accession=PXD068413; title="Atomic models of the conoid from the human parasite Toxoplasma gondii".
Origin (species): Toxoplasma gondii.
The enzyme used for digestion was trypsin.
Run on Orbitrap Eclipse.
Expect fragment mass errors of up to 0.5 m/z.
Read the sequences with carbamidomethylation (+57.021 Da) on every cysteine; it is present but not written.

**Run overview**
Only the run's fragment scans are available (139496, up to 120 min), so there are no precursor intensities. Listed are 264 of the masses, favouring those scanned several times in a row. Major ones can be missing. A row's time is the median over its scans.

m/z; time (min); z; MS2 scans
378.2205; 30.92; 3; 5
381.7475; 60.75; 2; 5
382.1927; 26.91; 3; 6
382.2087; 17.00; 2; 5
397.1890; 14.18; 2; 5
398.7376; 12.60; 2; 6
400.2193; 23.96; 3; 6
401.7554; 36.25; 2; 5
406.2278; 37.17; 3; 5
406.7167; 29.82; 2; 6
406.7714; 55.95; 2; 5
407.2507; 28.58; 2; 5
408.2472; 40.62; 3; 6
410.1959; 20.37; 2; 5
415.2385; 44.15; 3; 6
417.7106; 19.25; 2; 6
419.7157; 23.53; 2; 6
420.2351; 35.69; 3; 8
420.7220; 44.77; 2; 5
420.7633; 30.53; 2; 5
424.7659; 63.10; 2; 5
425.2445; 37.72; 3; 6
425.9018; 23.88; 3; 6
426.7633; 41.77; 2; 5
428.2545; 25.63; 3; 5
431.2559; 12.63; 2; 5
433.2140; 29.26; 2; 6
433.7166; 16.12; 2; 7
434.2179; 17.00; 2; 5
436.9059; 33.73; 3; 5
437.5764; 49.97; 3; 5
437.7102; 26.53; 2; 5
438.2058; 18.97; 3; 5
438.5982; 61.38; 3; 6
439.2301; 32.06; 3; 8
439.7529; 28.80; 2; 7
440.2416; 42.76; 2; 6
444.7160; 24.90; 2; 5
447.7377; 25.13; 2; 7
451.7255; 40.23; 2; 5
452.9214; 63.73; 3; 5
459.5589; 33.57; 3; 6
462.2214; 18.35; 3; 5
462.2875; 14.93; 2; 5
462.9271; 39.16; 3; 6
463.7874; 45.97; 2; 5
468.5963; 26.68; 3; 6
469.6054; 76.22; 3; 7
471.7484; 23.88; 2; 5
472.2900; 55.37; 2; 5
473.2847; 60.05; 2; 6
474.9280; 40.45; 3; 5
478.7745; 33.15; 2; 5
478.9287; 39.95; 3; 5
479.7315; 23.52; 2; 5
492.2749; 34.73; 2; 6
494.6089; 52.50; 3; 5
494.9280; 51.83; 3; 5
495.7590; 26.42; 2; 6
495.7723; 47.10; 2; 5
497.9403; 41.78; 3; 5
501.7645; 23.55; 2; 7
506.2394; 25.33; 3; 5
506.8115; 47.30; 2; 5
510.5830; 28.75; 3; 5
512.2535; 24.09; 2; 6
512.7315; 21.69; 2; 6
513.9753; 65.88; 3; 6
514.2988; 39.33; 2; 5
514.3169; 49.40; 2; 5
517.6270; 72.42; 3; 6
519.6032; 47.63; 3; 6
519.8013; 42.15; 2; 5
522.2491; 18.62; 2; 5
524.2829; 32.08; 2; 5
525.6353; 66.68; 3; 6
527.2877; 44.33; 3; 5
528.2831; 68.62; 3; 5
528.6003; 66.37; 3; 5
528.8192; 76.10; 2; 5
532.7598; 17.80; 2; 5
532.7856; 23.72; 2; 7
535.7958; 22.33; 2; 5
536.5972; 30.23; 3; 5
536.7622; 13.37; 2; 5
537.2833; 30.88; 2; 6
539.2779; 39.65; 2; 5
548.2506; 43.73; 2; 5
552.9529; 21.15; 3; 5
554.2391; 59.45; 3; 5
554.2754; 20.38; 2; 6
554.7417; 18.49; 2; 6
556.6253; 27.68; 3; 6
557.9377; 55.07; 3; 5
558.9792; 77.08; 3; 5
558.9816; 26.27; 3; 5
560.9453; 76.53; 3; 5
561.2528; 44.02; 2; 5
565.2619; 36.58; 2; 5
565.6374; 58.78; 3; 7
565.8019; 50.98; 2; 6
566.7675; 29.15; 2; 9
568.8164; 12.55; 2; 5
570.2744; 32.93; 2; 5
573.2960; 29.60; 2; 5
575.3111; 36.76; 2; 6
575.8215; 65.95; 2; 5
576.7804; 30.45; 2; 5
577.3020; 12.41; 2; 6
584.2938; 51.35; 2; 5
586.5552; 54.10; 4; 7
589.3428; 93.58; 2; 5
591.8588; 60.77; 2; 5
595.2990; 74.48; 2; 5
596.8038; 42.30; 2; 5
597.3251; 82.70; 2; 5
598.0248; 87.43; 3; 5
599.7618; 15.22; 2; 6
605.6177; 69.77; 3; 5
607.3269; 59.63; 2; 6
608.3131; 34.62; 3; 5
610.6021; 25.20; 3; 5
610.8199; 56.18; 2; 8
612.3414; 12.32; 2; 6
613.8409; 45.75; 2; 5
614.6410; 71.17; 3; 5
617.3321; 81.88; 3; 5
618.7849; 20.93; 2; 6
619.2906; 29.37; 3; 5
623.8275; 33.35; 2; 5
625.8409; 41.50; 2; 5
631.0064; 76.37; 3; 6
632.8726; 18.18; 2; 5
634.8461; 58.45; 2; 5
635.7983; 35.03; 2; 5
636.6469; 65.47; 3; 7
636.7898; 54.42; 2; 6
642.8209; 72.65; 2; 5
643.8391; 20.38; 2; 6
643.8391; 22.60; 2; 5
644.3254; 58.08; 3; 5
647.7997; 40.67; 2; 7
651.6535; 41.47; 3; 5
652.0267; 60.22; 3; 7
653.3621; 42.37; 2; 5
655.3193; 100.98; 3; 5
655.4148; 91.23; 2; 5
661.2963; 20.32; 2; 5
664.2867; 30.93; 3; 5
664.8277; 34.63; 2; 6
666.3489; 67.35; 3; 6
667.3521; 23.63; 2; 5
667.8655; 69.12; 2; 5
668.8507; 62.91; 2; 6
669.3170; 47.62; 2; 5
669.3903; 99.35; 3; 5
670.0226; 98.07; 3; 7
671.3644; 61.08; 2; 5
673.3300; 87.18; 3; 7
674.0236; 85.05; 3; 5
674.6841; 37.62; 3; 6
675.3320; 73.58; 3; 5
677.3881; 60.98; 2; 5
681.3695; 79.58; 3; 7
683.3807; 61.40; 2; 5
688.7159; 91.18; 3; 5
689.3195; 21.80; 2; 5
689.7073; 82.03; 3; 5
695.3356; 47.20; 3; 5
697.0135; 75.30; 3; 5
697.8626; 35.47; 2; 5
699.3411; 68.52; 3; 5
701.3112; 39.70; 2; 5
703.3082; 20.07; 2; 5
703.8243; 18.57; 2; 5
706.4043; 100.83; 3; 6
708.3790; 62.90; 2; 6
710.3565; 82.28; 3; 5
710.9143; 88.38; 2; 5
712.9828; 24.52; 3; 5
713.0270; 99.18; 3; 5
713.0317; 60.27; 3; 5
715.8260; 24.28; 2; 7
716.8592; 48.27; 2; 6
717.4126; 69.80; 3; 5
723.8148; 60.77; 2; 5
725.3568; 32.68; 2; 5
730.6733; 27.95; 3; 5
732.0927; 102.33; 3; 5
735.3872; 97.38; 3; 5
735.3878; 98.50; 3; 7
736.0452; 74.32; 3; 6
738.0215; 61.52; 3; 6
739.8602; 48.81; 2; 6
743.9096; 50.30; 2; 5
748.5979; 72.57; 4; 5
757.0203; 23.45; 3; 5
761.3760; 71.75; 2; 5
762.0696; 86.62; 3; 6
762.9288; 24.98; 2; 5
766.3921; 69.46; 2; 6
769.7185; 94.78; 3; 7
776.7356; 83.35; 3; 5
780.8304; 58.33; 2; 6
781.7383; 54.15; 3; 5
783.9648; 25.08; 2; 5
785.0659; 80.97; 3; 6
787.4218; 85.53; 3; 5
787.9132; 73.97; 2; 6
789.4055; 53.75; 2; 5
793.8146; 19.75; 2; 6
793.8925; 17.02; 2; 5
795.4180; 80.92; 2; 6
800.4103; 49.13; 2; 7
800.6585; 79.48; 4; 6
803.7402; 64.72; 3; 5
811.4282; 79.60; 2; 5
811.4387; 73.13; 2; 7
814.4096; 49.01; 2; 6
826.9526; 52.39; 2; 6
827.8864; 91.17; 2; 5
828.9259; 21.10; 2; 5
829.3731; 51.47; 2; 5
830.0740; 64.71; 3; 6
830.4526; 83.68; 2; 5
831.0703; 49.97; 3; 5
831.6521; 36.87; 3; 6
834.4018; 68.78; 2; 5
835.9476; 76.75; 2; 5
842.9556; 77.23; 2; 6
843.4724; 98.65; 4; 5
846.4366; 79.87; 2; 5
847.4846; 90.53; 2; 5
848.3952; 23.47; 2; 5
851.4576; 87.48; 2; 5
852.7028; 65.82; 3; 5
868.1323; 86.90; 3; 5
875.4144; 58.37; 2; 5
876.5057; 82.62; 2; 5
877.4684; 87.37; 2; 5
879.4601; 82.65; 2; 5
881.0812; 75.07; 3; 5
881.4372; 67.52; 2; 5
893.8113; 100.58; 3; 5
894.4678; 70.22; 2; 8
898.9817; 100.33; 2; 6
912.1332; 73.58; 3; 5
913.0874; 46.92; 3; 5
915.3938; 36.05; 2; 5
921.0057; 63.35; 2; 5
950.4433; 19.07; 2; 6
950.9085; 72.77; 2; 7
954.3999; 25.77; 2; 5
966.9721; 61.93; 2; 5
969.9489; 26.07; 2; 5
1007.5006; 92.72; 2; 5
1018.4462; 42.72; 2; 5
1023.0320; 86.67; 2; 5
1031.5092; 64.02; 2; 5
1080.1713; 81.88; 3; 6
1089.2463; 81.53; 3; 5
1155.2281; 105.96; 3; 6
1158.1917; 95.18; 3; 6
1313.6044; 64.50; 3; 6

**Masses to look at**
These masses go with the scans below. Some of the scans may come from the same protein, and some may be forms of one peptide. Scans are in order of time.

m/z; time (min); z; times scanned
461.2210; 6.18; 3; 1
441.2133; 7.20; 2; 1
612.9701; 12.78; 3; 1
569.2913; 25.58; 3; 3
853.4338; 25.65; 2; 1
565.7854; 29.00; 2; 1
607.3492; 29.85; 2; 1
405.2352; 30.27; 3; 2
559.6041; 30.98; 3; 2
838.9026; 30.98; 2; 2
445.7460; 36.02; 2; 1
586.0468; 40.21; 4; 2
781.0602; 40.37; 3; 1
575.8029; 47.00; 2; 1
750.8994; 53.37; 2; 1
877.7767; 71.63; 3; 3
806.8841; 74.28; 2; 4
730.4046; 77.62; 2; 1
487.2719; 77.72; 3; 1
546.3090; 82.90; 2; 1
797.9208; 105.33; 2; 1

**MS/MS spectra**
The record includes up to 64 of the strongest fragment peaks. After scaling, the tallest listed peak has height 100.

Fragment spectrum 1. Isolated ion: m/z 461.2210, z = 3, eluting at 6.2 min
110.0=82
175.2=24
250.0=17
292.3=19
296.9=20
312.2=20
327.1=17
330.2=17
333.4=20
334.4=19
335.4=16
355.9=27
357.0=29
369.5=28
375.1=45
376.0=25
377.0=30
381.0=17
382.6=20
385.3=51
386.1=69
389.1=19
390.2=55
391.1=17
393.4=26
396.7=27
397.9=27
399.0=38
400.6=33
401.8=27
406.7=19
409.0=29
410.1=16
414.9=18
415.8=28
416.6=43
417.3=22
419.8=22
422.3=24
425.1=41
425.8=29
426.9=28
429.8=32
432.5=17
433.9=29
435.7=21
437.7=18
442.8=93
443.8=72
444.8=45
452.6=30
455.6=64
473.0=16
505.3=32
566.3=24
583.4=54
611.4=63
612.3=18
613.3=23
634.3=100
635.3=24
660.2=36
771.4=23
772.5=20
Possible identities:
#1 RVEPEHEDNTR: 99%
Peak assignments: y5 at 634.3 | immonium H at 110.0 | y6++ at 386.1 | parent-H2O+++ at 455.6 | b5 at 611.4 | y3 at 390.2 | b3 at 385.3 | b6++ at 375.1 | y4 at 505.3 | y5 iso1 at 635.3 | y1 at 175.2 | y10++ at 613.3 | y6 at 771.4 | b5 iso1 at 612.3 | y3 iso1 at 391.1

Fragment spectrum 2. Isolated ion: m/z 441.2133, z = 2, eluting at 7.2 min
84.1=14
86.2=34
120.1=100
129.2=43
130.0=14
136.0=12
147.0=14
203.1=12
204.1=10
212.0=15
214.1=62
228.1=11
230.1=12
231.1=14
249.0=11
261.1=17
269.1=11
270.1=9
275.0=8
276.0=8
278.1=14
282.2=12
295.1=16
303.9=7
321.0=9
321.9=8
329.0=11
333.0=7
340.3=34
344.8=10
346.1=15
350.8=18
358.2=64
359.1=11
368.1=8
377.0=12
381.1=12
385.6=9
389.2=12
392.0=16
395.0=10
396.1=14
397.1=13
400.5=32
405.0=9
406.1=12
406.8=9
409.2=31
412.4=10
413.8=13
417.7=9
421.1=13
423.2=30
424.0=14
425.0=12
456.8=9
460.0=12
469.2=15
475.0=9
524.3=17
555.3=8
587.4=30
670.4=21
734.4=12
Possible identities:
#1 FM[+15.9949]TQPNK: 99%
Peak assignments: y3 at 358.2 | y1-H2O at 129.2 | y3-H2O at 340.3 | y5 at 587.4 | y2 at 261.1 | b4 at 524.3 | b2 at 295.1 | y1 at 147.0 | b3 at 396.1 | y6 at 734.4 | y3 iso1 at 359.1 | a3 or y6++ at 368.1

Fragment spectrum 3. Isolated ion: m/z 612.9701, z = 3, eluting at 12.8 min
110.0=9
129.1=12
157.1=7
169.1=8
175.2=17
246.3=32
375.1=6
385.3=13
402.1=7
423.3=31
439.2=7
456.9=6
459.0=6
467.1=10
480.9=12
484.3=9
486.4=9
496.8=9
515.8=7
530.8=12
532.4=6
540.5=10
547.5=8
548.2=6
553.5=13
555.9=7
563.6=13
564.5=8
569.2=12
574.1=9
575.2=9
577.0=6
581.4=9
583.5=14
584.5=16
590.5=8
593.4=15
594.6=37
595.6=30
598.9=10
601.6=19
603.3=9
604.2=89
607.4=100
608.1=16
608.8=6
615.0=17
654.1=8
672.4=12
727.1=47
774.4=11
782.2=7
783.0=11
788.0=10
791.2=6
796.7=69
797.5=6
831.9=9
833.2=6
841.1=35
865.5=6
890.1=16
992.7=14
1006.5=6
Compared with scan 1, this peptide measures about 455.25 Da heavier. The peaks in common include that scan's b3 and y1. Shifted by that mass, divided by the ion's charge: scan 1's y10++ to 841.1 (y14++ here).
Possible identities:
#1 RVEPEHEDNTRVEAR: 99%
Peak assignments: parent-H2O+++ at 607.4 | b10++ at 604.2 | b13++ at 796.7 | y12++ at 727.1 | y14++ at 841.1 | y2 at 246.3 | y7++ at 423.3 | y1 at 175.2 | b5-H2O at 593.4 | b8 at 992.7 | b3 at 385.3 | y8++ at 480.9 | immonium H at 110.0 | b8++ at 496.8 | b14++ or y14-H2O++ at 831.9 | y1-H2O at 157.1 | b7++ at 439.2

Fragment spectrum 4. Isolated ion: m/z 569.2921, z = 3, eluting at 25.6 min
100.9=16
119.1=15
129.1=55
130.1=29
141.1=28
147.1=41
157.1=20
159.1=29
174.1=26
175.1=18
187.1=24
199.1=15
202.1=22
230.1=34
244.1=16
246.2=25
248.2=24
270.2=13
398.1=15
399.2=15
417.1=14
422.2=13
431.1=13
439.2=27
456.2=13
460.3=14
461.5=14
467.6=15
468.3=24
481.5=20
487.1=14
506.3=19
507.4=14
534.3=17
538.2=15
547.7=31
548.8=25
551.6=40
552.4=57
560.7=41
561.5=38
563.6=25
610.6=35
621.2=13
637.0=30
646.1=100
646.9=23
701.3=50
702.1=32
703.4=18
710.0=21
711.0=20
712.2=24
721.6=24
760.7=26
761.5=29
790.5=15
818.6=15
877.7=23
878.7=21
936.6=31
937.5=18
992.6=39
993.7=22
Possible identities:
#1 ADTQAVQDSSKDVLTK: 99%
Peak assignments: y12++ at 646.1 | y1-H2O at 129.1 | y10++ at 560.7 | y1 at 147.1 | y9 at 992.6 | y11++ at 610.6 | a2 at 159.1 | y8++ at 439.2 | y14++ at 760.7 | parent-H2O+++ at 563.6 | y2 at 248.2 | b2 at 187.1 | y8 at 877.7 | y9 iso1 at 993.7 | y13++ at 710.0 | y6 at 703.4 | b4-NH3 at 399.2 | y7 at 790.5 | b4-H2O at 398.1 | y4 at 460.3 | b5 at 487.1

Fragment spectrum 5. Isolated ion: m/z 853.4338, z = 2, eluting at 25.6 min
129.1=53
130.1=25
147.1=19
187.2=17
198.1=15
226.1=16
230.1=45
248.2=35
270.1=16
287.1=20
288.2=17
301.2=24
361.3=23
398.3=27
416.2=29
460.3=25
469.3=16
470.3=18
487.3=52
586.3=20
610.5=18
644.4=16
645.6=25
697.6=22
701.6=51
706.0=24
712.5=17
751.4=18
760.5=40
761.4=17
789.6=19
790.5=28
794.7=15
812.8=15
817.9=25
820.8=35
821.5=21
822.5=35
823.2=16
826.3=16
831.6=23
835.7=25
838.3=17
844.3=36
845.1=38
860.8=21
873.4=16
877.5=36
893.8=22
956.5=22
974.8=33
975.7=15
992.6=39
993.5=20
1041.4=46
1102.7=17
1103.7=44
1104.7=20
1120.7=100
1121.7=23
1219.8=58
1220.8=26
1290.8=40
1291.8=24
Same neutral mass as scan 4, at another charge and at about the same time. The peaks in common include scan 4's y1, y2, y4, y7, y8, y9, y11++ and y14++.
Possible identities:
#1 ADTQAVQDSSKDVLTK: 99%
Peak assignments: y10 at 1120.7 | y11 at 1219.8 | y1-H2O at 129.1 | b5 at 487.3 | y14++ at 760.5 | y12 at 1290.8 | y9 at 992.6 | y8 at 877.5 | parent-H2O++ at 844.3 | y2 at 248.2 | b4 at 416.2 | y7 at 790.5 | b4-H2O at 398.3 | y11 iso1 at 1220.8 | y4 at 460.3 | y15++ at 817.9 | y12 iso1 at 1291.8 | y3 at 361.3 | y10 iso1 at 1121.7 | b6 at 586.3 | y9 iso1 at 993.5 | y1 at 147.1 | y11++ at 610.5 | b5-NH3 at 470.3 | b3 at 288.2 | b2 at 187.2 | b5-H2O at 469.3

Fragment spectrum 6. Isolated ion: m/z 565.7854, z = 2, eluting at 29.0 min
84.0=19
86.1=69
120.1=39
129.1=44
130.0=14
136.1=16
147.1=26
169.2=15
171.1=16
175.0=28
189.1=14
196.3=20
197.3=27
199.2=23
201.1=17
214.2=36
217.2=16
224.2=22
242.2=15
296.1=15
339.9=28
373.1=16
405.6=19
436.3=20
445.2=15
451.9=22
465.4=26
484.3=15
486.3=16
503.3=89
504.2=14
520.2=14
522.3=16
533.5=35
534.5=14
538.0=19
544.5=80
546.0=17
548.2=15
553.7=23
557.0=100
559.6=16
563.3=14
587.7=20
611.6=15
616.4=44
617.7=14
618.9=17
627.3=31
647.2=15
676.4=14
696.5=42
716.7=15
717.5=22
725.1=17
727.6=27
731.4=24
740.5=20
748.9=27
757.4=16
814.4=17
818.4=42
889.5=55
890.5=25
Possible identities:
#1 QLASDLPACR: 99%
Peak assignments: parent-H2O++ at 557.0 | y4 at 503.3 | immonium L/I at 86.1 | y8 at 889.5 | y5 at 616.4 | y7 at 818.4 | a2 at 214.2 | y1 at 175.0 | y8 iso1 at 890.5 | y6 at 731.4 | b2-H2O at 224.2 | b2 at 242.2 | y4 iso1 at 504.2

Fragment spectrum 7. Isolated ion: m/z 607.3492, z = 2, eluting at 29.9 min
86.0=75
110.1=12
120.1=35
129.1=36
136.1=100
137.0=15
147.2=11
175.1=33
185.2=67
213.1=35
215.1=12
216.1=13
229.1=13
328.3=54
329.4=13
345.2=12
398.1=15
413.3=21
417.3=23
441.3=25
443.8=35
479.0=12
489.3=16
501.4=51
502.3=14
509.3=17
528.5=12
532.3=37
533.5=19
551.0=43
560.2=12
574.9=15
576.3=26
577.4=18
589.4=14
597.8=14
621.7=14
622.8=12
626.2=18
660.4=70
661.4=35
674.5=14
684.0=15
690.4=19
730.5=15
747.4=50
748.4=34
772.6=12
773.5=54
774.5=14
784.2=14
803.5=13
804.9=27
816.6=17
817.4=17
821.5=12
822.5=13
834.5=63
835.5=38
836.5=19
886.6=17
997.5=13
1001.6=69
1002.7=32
Possible identities:
#1 LVDLIKDNQR: 99%
Peak assignments: y5 at 660.4 | y8 at 1001.6 | a2 at 185.2 | b3 at 328.3 | y6 at 773.5 | y8++ at 501.4 | y9++ at 551.0 | y4 at 532.3 | b2 at 213.1 | y7++ at 443.8 | y5 iso1 at 661.4 | y1 at 175.1 | y8 iso1 at 1002.7 | b4 at 441.3 | y3 at 417.3 | a4 at 413.3 | y7 at 886.6 | y6 iso1 at 774.5

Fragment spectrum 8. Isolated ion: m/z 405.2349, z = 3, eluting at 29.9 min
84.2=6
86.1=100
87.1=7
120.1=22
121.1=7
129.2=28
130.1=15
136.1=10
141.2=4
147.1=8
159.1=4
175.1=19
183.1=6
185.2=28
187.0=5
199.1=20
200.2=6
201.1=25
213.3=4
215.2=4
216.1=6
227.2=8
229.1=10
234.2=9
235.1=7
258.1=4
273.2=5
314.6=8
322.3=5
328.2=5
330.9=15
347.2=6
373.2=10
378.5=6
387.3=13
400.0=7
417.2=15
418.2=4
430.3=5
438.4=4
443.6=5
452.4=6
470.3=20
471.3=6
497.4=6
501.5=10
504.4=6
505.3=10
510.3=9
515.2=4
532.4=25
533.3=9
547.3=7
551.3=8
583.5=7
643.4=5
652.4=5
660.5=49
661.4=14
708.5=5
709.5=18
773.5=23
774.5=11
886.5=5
Same neutral mass as scan 7, in a different charge state and at about the same time. Shared peaks include scan 7's b3, y1, y3, y4, y5, y6, y7 and y8++.
Possible identities:
#1 LVDLIKDNQR: 99%
Peak assignments: immonium L/I at 86.1 | y5 at 660.5 | a2 at 185.2 | y4 at 532.4 | y6 at 773.5 | y1 at 175.1 | y5++ at 330.9 | y3 at 417.2 | y5 iso1 at 661.4 | y6++ at 387.3 | y6 iso1 at 774.5 | y8++ at 501.5 | y4 iso1 at 533.3 | b3 at 328.2 | y7 at 886.5 | b2 at 213.3 | y3 iso1 at 418.2

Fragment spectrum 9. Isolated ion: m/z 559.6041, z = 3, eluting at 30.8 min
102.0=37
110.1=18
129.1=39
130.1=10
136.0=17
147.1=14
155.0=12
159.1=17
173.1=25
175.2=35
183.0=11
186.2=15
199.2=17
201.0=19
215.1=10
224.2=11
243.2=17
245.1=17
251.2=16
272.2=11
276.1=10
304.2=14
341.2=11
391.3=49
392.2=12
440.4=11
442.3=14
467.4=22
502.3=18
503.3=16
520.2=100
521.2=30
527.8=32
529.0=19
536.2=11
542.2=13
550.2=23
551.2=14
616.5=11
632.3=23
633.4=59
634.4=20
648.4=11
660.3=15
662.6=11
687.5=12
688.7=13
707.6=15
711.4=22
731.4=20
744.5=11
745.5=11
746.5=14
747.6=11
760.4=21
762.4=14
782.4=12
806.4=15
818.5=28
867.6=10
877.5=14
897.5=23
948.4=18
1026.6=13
Possible identities:
#1 EATGKLEADELESER: 99%
Peak assignments: y4 at 520.2 | y5 at 633.4 | y3 at 391.3 | a1 at 102.0 | y1 at 175.2 | y4 iso1 at 521.2 | a2 at 173.1 | y5 iso1 at 634.4 | b2 at 201.0 | y8 at 948.4 | y4-H2O at 502.3 | y11++ at 660.3 | y6 at 762.4 | y7 at 877.5 | y2 at 304.2 | y12++ at 688.7 | b13++ at 687.5 | y3 iso1 at 392.2 | b2-H2O at 183.0 | b4-H2O at 341.2

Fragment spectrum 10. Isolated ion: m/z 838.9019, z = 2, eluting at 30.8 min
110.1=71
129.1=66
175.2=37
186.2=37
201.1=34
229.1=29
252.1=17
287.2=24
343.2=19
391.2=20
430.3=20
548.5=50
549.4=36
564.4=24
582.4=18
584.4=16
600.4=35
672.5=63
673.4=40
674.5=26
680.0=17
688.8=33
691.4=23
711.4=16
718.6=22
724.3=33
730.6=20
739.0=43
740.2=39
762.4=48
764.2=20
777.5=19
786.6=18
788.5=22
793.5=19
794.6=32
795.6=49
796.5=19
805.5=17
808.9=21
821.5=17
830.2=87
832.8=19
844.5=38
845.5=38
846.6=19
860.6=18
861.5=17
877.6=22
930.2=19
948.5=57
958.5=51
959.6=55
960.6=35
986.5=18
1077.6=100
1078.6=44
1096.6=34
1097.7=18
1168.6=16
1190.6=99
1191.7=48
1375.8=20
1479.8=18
Same neutral mass as scan 9, in a different charge state and at about the same time. Recurring here: that scan's b2, y1, y3, y6, y7 and y8.
Possible identities:
#1 EATGKLEADELESER: 99%
Peak assignments: y9 at 1077.6 | y10 at 1190.6 | parent-H2O++ at 830.2 | y8 at 948.5 | y10 iso1 at 1191.7 | y6 at 762.4 | y9 iso1 at 1078.6 | y13++ at 739.0 | y1 at 175.2 | b6 at 600.4 | b2 at 201.1 | y2-NH3 at 287.2 | y7 at 877.6 | y7-H2O++ at 430.3 | y3 at 391.2 | y12 at 1375.8 | b6-H2O at 582.4 | b7-H2O at 711.4

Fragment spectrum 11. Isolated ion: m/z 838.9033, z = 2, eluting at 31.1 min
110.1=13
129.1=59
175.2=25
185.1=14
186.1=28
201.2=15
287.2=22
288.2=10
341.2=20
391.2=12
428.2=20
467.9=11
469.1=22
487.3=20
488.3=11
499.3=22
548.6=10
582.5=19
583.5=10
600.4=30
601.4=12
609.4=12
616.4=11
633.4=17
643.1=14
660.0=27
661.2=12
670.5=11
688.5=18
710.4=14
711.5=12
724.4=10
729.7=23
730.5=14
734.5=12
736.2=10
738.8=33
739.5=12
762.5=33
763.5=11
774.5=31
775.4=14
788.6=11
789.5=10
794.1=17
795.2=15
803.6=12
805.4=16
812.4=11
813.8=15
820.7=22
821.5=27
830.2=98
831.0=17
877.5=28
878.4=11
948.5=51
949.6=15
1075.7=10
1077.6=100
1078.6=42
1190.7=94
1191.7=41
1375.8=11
Same neutral mass as scan 9, at another charge and at about the same time. Shared peaks include scan 9's y1, y3, y5, y6, y7, y8, y11++ and y12++.
Possible identities:
#1 EATGKLEADELESER: 99%
Peak assignments: y9 at 1077.6 | parent-H2O++ at 830.2 | y10 at 1190.7 | y8 at 948.5 | y9 iso1 at 1078.6 | y10 iso1 at 1191.7 | y13++ at 738.8 | y6 at 762.5 | y14++ at 774.5 | b6 at 600.4 | y7 at 877.5 | y11++ at 660.0 | y1 at 175.2 | b5 at 487.3 | b4-H2O at 341.2 | b6-H2O at 582.5 | y12++ at 688.5 | y5 at 633.4 | y8 iso1 at 949.6 | b2 at 201.2 | y3 at 391.2 | b6 iso1 at 601.4 | y6 iso1 at 763.5 | y5-NH3 at 616.4 | y12 at 1375.8 | y7 iso1 at 878.4

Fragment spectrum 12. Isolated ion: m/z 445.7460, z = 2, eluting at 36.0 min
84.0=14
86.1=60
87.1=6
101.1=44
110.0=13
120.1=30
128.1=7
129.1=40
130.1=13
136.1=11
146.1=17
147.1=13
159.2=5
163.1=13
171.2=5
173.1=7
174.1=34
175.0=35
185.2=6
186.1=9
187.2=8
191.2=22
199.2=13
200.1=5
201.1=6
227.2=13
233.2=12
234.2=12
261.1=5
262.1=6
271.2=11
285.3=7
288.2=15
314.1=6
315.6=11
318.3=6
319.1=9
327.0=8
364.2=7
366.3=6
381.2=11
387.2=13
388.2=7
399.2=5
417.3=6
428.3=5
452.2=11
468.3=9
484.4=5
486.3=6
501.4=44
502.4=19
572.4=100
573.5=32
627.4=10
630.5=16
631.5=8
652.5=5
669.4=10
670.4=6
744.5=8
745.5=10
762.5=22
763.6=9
Possible identities: none found

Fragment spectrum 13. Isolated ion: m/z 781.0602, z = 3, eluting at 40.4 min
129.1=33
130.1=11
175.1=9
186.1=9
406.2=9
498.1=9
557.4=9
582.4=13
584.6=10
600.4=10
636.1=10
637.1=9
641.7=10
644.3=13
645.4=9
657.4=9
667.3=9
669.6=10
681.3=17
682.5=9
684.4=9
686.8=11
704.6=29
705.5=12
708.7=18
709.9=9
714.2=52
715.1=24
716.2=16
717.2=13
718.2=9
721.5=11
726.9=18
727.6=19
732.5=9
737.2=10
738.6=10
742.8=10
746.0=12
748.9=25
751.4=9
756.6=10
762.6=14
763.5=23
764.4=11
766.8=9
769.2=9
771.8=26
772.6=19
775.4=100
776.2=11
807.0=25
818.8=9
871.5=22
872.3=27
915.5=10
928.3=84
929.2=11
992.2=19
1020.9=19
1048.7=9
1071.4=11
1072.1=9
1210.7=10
Against scan 11, the neutral mass is about 664.37 Da heavier. Shared peaks include that scan's b6 and y1. Moved by the same mass, divided by the ion's charge: scan 11's y12++ to 1020.9 (y19++ here), y13++ to 1071.4 (y20++ here).
Possible identities:
#1 EATGKLEADELESERGPAVSPR: 99%
Peak assignments: parent-H2O+++ at 775.4 | y17++ at 928.3 | y13++ at 714.2 | y14++ at 771.8 | y15++ at 807.0 | y16++ at 871.5 | y18++ or b19++ at 992.2 | y19++ at 1020.9 | b12++ at 644.3 | b6-H2O at 582.4 | y20++ at 1071.4 | b6 at 600.4 | b9 at 915.5 | y1 at 175.1

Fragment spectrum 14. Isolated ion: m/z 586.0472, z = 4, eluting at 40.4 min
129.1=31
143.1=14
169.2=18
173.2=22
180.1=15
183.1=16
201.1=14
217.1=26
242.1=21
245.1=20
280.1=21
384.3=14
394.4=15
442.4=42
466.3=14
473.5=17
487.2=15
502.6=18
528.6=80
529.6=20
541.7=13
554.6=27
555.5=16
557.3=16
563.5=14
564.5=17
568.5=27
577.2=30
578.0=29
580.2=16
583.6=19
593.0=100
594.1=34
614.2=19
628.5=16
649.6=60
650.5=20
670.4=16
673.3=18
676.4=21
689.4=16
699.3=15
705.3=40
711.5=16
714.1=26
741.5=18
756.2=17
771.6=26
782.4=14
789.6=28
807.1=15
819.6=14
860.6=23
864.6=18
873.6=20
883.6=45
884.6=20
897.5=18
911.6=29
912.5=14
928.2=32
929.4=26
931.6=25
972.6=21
The same neutral mass as scan 13, at another charge and at about the same time. Shared peaks include that scan's y13++, y14++, y15++ and y17++.
Possible identities:
#1 EATGKLEADELESERGPAVSPR: 99%
Peak assignments: y11++ at 593.0 | y10++ at 528.6 | y12++ at 649.6 | y17++ at 928.2 | y14++ at 771.6 | y13++ at 714.1 | a2 at 173.2 | b9-H2O at 897.5 | b2-H2O at 183.1 | y15++ at 807.1 | b5 at 487.2 | y3++ or b4++ at 180.1 | b2 at 201.1 | b8-H2O at 782.4

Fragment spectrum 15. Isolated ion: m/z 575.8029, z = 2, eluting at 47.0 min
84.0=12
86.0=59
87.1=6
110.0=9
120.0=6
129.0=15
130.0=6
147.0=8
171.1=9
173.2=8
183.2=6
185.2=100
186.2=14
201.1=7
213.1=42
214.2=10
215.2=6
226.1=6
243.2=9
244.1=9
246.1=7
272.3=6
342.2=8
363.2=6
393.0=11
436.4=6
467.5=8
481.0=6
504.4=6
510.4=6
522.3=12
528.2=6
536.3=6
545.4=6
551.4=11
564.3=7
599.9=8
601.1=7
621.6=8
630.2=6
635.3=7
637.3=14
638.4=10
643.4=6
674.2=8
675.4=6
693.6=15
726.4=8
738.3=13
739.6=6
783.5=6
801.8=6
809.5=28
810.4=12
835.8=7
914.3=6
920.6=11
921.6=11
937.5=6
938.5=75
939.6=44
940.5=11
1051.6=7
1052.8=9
Possible identities:
#1 VLEATDEFVK: 99%
Peak assignments: a2 at 185.2 | y8 at 938.5 | immonium L/I at 86.0 | y8 iso1 at 939.6 | b2 at 213.1 | y7 at 809.5 | y1-H2O at 129.0 | y5 at 637.3 | y6 at 738.3 | y7 iso1 at 810.4 | y4 at 522.3 | b3 at 342.2 | y1 at 147.0 | y9 at 1051.6 | y2 at 246.1 | immonium F at 120.0

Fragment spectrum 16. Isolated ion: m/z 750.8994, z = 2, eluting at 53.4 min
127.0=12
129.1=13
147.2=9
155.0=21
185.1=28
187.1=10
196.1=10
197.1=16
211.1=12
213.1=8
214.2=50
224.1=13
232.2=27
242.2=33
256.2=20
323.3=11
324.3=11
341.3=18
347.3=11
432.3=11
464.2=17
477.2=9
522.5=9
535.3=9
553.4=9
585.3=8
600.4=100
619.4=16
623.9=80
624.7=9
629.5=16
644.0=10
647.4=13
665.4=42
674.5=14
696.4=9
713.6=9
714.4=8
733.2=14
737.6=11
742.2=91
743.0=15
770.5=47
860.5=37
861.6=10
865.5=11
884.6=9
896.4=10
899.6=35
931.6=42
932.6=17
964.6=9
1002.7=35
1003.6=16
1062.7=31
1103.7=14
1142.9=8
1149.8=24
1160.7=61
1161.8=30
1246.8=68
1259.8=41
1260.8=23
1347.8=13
Possible identities:
#1 QLVGTAAGEIEEGVK: 99%
Peak assignments: parent-H2O++ at 742.2 | y12 at 1160.7 | a2 at 214.2 | y9 at 931.6 | y13 at 1259.8 | y8 at 860.5 | y10 at 1002.7 | b2 at 242.2 | y12 iso1 at 1161.8 | y13 iso1 at 1260.8 | b3 at 341.3 | y9 iso1 at 932.6 | y10 iso1 at 1003.6 | y6 at 674.5 | y11 at 1103.7 | b2-H2O at 224.1 | y4 at 432.3 | b3-H2O at 323.3 | y8 iso1 at 861.6 | y1 at 147.2 | b6-NH3 at 553.4

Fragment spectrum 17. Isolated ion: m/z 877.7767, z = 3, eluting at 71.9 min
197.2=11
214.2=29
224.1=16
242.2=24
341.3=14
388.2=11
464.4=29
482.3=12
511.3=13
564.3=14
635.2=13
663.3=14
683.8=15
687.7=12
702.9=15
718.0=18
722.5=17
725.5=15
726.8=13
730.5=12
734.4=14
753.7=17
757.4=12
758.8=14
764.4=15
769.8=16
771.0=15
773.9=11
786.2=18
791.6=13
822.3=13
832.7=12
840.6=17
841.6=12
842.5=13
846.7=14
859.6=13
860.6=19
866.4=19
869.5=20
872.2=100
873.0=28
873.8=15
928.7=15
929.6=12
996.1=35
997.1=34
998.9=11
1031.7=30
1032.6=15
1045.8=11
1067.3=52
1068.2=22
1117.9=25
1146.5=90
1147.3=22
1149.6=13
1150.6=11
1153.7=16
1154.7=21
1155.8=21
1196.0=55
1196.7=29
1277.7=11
Against scan 16, this peptide measures about 1130.52 Da heavier. The peaks in common include scan 16's b2 and b3. Moved by the same mass: that scan's y1 to 1277.7 (y12 here).
Possible identities:
#1 QLVGTAAGEIEEGVKADTQAVQDSSK: 99%
Peak assignments: parent-H2O+++ at 872.2 | y23++ at 1146.5 | y24++ at 1196.0 | y21++ at 1067.3 | y19++ at 996.1 | y20++ at 1031.7 | a2 at 214.2 | y22++ at 1117.9 | b2 at 242.2 | b2-H2O at 224.1 | y7 at 734.4 | y16++ at 846.7 | y5 at 564.3 | b3 at 341.3 | y6 at 663.3 | y11 at 1149.6 | b5-NH3 or y9++ at 482.3 | y11 iso1 at 1150.6 | y12 at 1277.7

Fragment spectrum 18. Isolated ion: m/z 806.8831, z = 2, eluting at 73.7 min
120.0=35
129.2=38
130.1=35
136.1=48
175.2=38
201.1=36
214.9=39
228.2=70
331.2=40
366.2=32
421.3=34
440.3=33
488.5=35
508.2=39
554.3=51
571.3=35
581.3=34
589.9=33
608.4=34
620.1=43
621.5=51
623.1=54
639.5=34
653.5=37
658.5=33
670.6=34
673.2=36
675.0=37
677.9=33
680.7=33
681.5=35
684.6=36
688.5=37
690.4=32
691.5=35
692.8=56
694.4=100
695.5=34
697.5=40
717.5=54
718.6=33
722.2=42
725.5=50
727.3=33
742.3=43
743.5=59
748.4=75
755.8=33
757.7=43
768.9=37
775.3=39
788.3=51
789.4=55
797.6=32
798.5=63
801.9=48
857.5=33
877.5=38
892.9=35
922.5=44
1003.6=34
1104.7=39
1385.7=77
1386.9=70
Possible identities:
#1 VQGSGDFDISFEVGR: 99%
Peak assignments: y6 at 694.4 | y13 at 1385.7 | b2 at 228.2 | y13 iso1 at 1386.9 | y11++ at 621.5 | y8 at 922.5 | y14++ at 757.7 | y3 at 331.2 | y1 at 175.2 | immonium F at 120.0 | y6 iso1 at 695.5

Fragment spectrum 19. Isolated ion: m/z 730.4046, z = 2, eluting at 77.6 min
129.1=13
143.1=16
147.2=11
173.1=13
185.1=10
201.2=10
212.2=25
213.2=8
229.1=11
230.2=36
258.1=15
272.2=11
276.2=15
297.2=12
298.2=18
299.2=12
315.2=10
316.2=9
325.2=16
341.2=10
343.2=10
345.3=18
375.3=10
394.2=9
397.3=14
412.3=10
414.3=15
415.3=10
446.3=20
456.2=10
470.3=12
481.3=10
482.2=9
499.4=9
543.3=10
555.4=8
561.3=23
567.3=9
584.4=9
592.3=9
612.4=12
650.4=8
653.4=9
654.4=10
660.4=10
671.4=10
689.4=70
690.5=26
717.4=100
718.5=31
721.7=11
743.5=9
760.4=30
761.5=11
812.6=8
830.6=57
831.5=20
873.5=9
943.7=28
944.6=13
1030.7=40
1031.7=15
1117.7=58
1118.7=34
Possible identities:
#1 AASLSSLLGVDAVEK: 99%
Peak assignments: y7 at 717.4 | y11 at 1117.7 | y8 at 830.6 | y10 at 1030.7 | b3 at 230.2 | y11 iso1 at 1118.7 | y7 iso1 at 718.5 | y9 at 943.7 | b3-H2O at 212.2 | y5 at 561.3 | y8 iso1 at 831.5 | y4 at 446.3 | b2 at 143.1 | b4-H2O at 325.2 | y10 iso1 at 1031.7 | y2 at 276.2 | y9 iso1 at 944.6 | y1-H2O at 129.1 | b7-H2O at 612.4 | parent-H2O++ at 721.7 | y1 at 147.2 | a4 at 315.2 | b4 at 343.2 | b5-H2O at 412.3 | y3 at 375.3 | y6 at 660.4 | b8 at 743.5

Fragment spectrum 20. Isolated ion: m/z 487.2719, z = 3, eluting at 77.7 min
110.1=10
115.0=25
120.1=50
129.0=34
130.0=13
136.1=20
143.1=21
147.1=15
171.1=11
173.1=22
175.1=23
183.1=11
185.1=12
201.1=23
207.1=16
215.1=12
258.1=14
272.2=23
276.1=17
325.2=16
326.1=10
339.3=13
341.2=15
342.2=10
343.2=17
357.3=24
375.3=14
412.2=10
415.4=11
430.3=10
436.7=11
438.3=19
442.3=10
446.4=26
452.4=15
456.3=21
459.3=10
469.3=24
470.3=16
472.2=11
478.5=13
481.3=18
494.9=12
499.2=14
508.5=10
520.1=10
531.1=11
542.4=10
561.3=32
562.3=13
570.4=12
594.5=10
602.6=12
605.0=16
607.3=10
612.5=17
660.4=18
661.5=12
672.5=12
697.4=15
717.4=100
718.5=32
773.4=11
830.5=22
Same neutral mass as scan 19, in a different charge state and at about the same time. Shared peaks include that scan's y1, y2, y3, y4, y5, y6, y7 and y8.
Possible identities:
#1 AASLSSLLGVDAVEK: 99%
Peak assignments: y7 at 717.4 | y1-H2O at 129.0 | y5 at 561.3 | y7 iso1 at 718.5 | y4 at 446.4 | y3-H2O at 357.3 | y8 at 830.5 | b2 at 143.1 | y6 at 660.4 | b4 at 343.2 | y2 at 276.1 | b4-H2O at 325.2 | y1 at 147.1 | y3 at 375.3 | y2-H2O at 258.1 | y5 iso1 at 562.3 | b5 at 430.3 | b5-H2O at 412.2

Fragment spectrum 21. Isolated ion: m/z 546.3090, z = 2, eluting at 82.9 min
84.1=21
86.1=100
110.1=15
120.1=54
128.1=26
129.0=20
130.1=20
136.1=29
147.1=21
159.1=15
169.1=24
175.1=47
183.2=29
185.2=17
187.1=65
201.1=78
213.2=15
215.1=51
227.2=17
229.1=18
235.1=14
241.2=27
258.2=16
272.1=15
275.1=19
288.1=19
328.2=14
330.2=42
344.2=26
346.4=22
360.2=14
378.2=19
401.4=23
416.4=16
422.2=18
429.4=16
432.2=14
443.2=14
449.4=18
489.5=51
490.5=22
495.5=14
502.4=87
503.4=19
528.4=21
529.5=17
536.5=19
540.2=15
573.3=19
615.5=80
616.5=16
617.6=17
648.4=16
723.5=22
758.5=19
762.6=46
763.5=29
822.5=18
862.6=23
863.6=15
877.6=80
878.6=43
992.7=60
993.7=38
Possible identities:
#1 VDDFLTILR: 99%
Peak assignments: immonium L/I at 86.1 | y4 at 502.4 | y7 at 877.6 | y5 at 615.5 | a2 at 187.1 | y8 at 992.7 | immonium F at 120.1 | b2 at 215.1 | y1 at 175.1 | y6 at 762.6 | y7 iso1 at 878.6 | b3 at 330.2 | y8 iso1 at 993.7 | y6 iso1 at 763.5 | y3 at 401.4 | y4 iso1 at 503.4 | y2 at 288.1 | y5 iso1 at 616.5

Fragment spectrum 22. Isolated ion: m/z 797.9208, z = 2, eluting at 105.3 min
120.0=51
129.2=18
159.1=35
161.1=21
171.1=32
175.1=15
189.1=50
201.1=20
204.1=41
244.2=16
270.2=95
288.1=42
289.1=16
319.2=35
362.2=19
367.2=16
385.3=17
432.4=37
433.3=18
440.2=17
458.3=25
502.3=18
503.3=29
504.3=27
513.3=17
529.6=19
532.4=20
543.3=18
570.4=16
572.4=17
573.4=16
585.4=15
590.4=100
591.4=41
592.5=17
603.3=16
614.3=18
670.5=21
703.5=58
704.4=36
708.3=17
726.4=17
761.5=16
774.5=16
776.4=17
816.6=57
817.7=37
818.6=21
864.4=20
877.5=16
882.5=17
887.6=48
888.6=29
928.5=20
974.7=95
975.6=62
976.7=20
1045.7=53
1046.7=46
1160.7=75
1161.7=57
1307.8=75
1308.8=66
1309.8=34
Possible identities:
#1 TSVFDASALLSALDGK: 99%
Peak assignments: y6 at 590.4 | b3-H2O at 270.2 | y10 at 974.7 | y12 at 1160.7 | y13 at 1307.8 | y13 iso1 at 1308.8 | y10 iso1 at 975.6 | y7 at 703.5 | y12 iso1 at 1161.7 | y8 at 816.6 | y11 at 1045.7 | immonium F at 120.0 | b2 at 189.1 | y9 at 887.6 | b3 at 288.1 | y6 iso1 at 591.4 | y2 at 204.1 | y8 iso1 at 817.7 | y4 at 432.4 | y3 at 319.2 | b2-H2O at 171.1 | y9 iso1 at 888.6 | y5 at 503.3 | a2 at 161.1 | b5-H2O at 532.4 | y1-H2O at 129.2 | y6-H2O at 572.4 | b7 at 708.3 | b8-H2O at 761.5 | b6-H2O at 603.3

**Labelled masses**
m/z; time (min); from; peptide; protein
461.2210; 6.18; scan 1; RVEPEHEDNTR; MAG1
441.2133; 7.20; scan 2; FM[+15.9949]TQPNK; Radical SAM domain-containing protein (S8GUM4)
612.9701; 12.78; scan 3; RVEPEHEDNTRVEAR; MAG1
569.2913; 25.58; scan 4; ADTQAVQDSSKDVLTK; MAG1
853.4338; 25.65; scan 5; ADTQAVQDSSKDVLTK; MAG1
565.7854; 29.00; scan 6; QLASDLPACR; Radical SAM domain-containing protein (S8GUM4)
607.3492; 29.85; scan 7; LVDLIKDNQR; MAG1
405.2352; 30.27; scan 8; LVDLIKDNQR; MAG1
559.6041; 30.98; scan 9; EATGKLEADELESER; MAG1
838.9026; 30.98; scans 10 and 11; EATGKLEADELESER; MAG1
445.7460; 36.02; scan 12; unknown; -
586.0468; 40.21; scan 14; EATGKLEADELESERGPAVSPR; MAG1
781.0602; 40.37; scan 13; EATGKLEADELESERGPAVSPR; MAG1
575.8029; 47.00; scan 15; VLEATDEFVK; Radical SAM domain-containing protein (S8GUM4)
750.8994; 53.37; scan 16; QLVGTAAGEIEEGVK; MAG1
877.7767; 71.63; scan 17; QLVGTAAGEIEEGVKADTQAVQDSSK; MAG1
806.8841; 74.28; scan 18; VQGSGDFDISFEVGR; MAG1
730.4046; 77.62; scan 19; AASLSSLLGVDAVEK; MAG1
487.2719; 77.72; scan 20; AASLSSLLGVDAVEK; MAG1
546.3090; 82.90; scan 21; VDDFLTILR; Radical SAM domain-containing protein (S8GUM4)
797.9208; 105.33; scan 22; TSVFDASALLSALDGK; Radical SAM domain-containing protein (S8GUM4)

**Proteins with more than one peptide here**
- Scans 1, 3, 4, 5, 7, 8, 9, 10, 11, 13, 14, 16, 17, 18, 19 and 20: 10 peptides of MAG1 (MAG1, S8F4K6). These scans cover residues 198-212, 226-247, 250-259, 329-343, 347-361 and 378-408 of its 452 residues.
- Scans 2, 6, 15, 21 and 22: 5 peptides of Radical SAM domain-containing protein (TGME49_209790, S8GUM4). These scans cover residues 41-56, 285-291, 312-321, 350-359 and 429-437 of its 619 residues.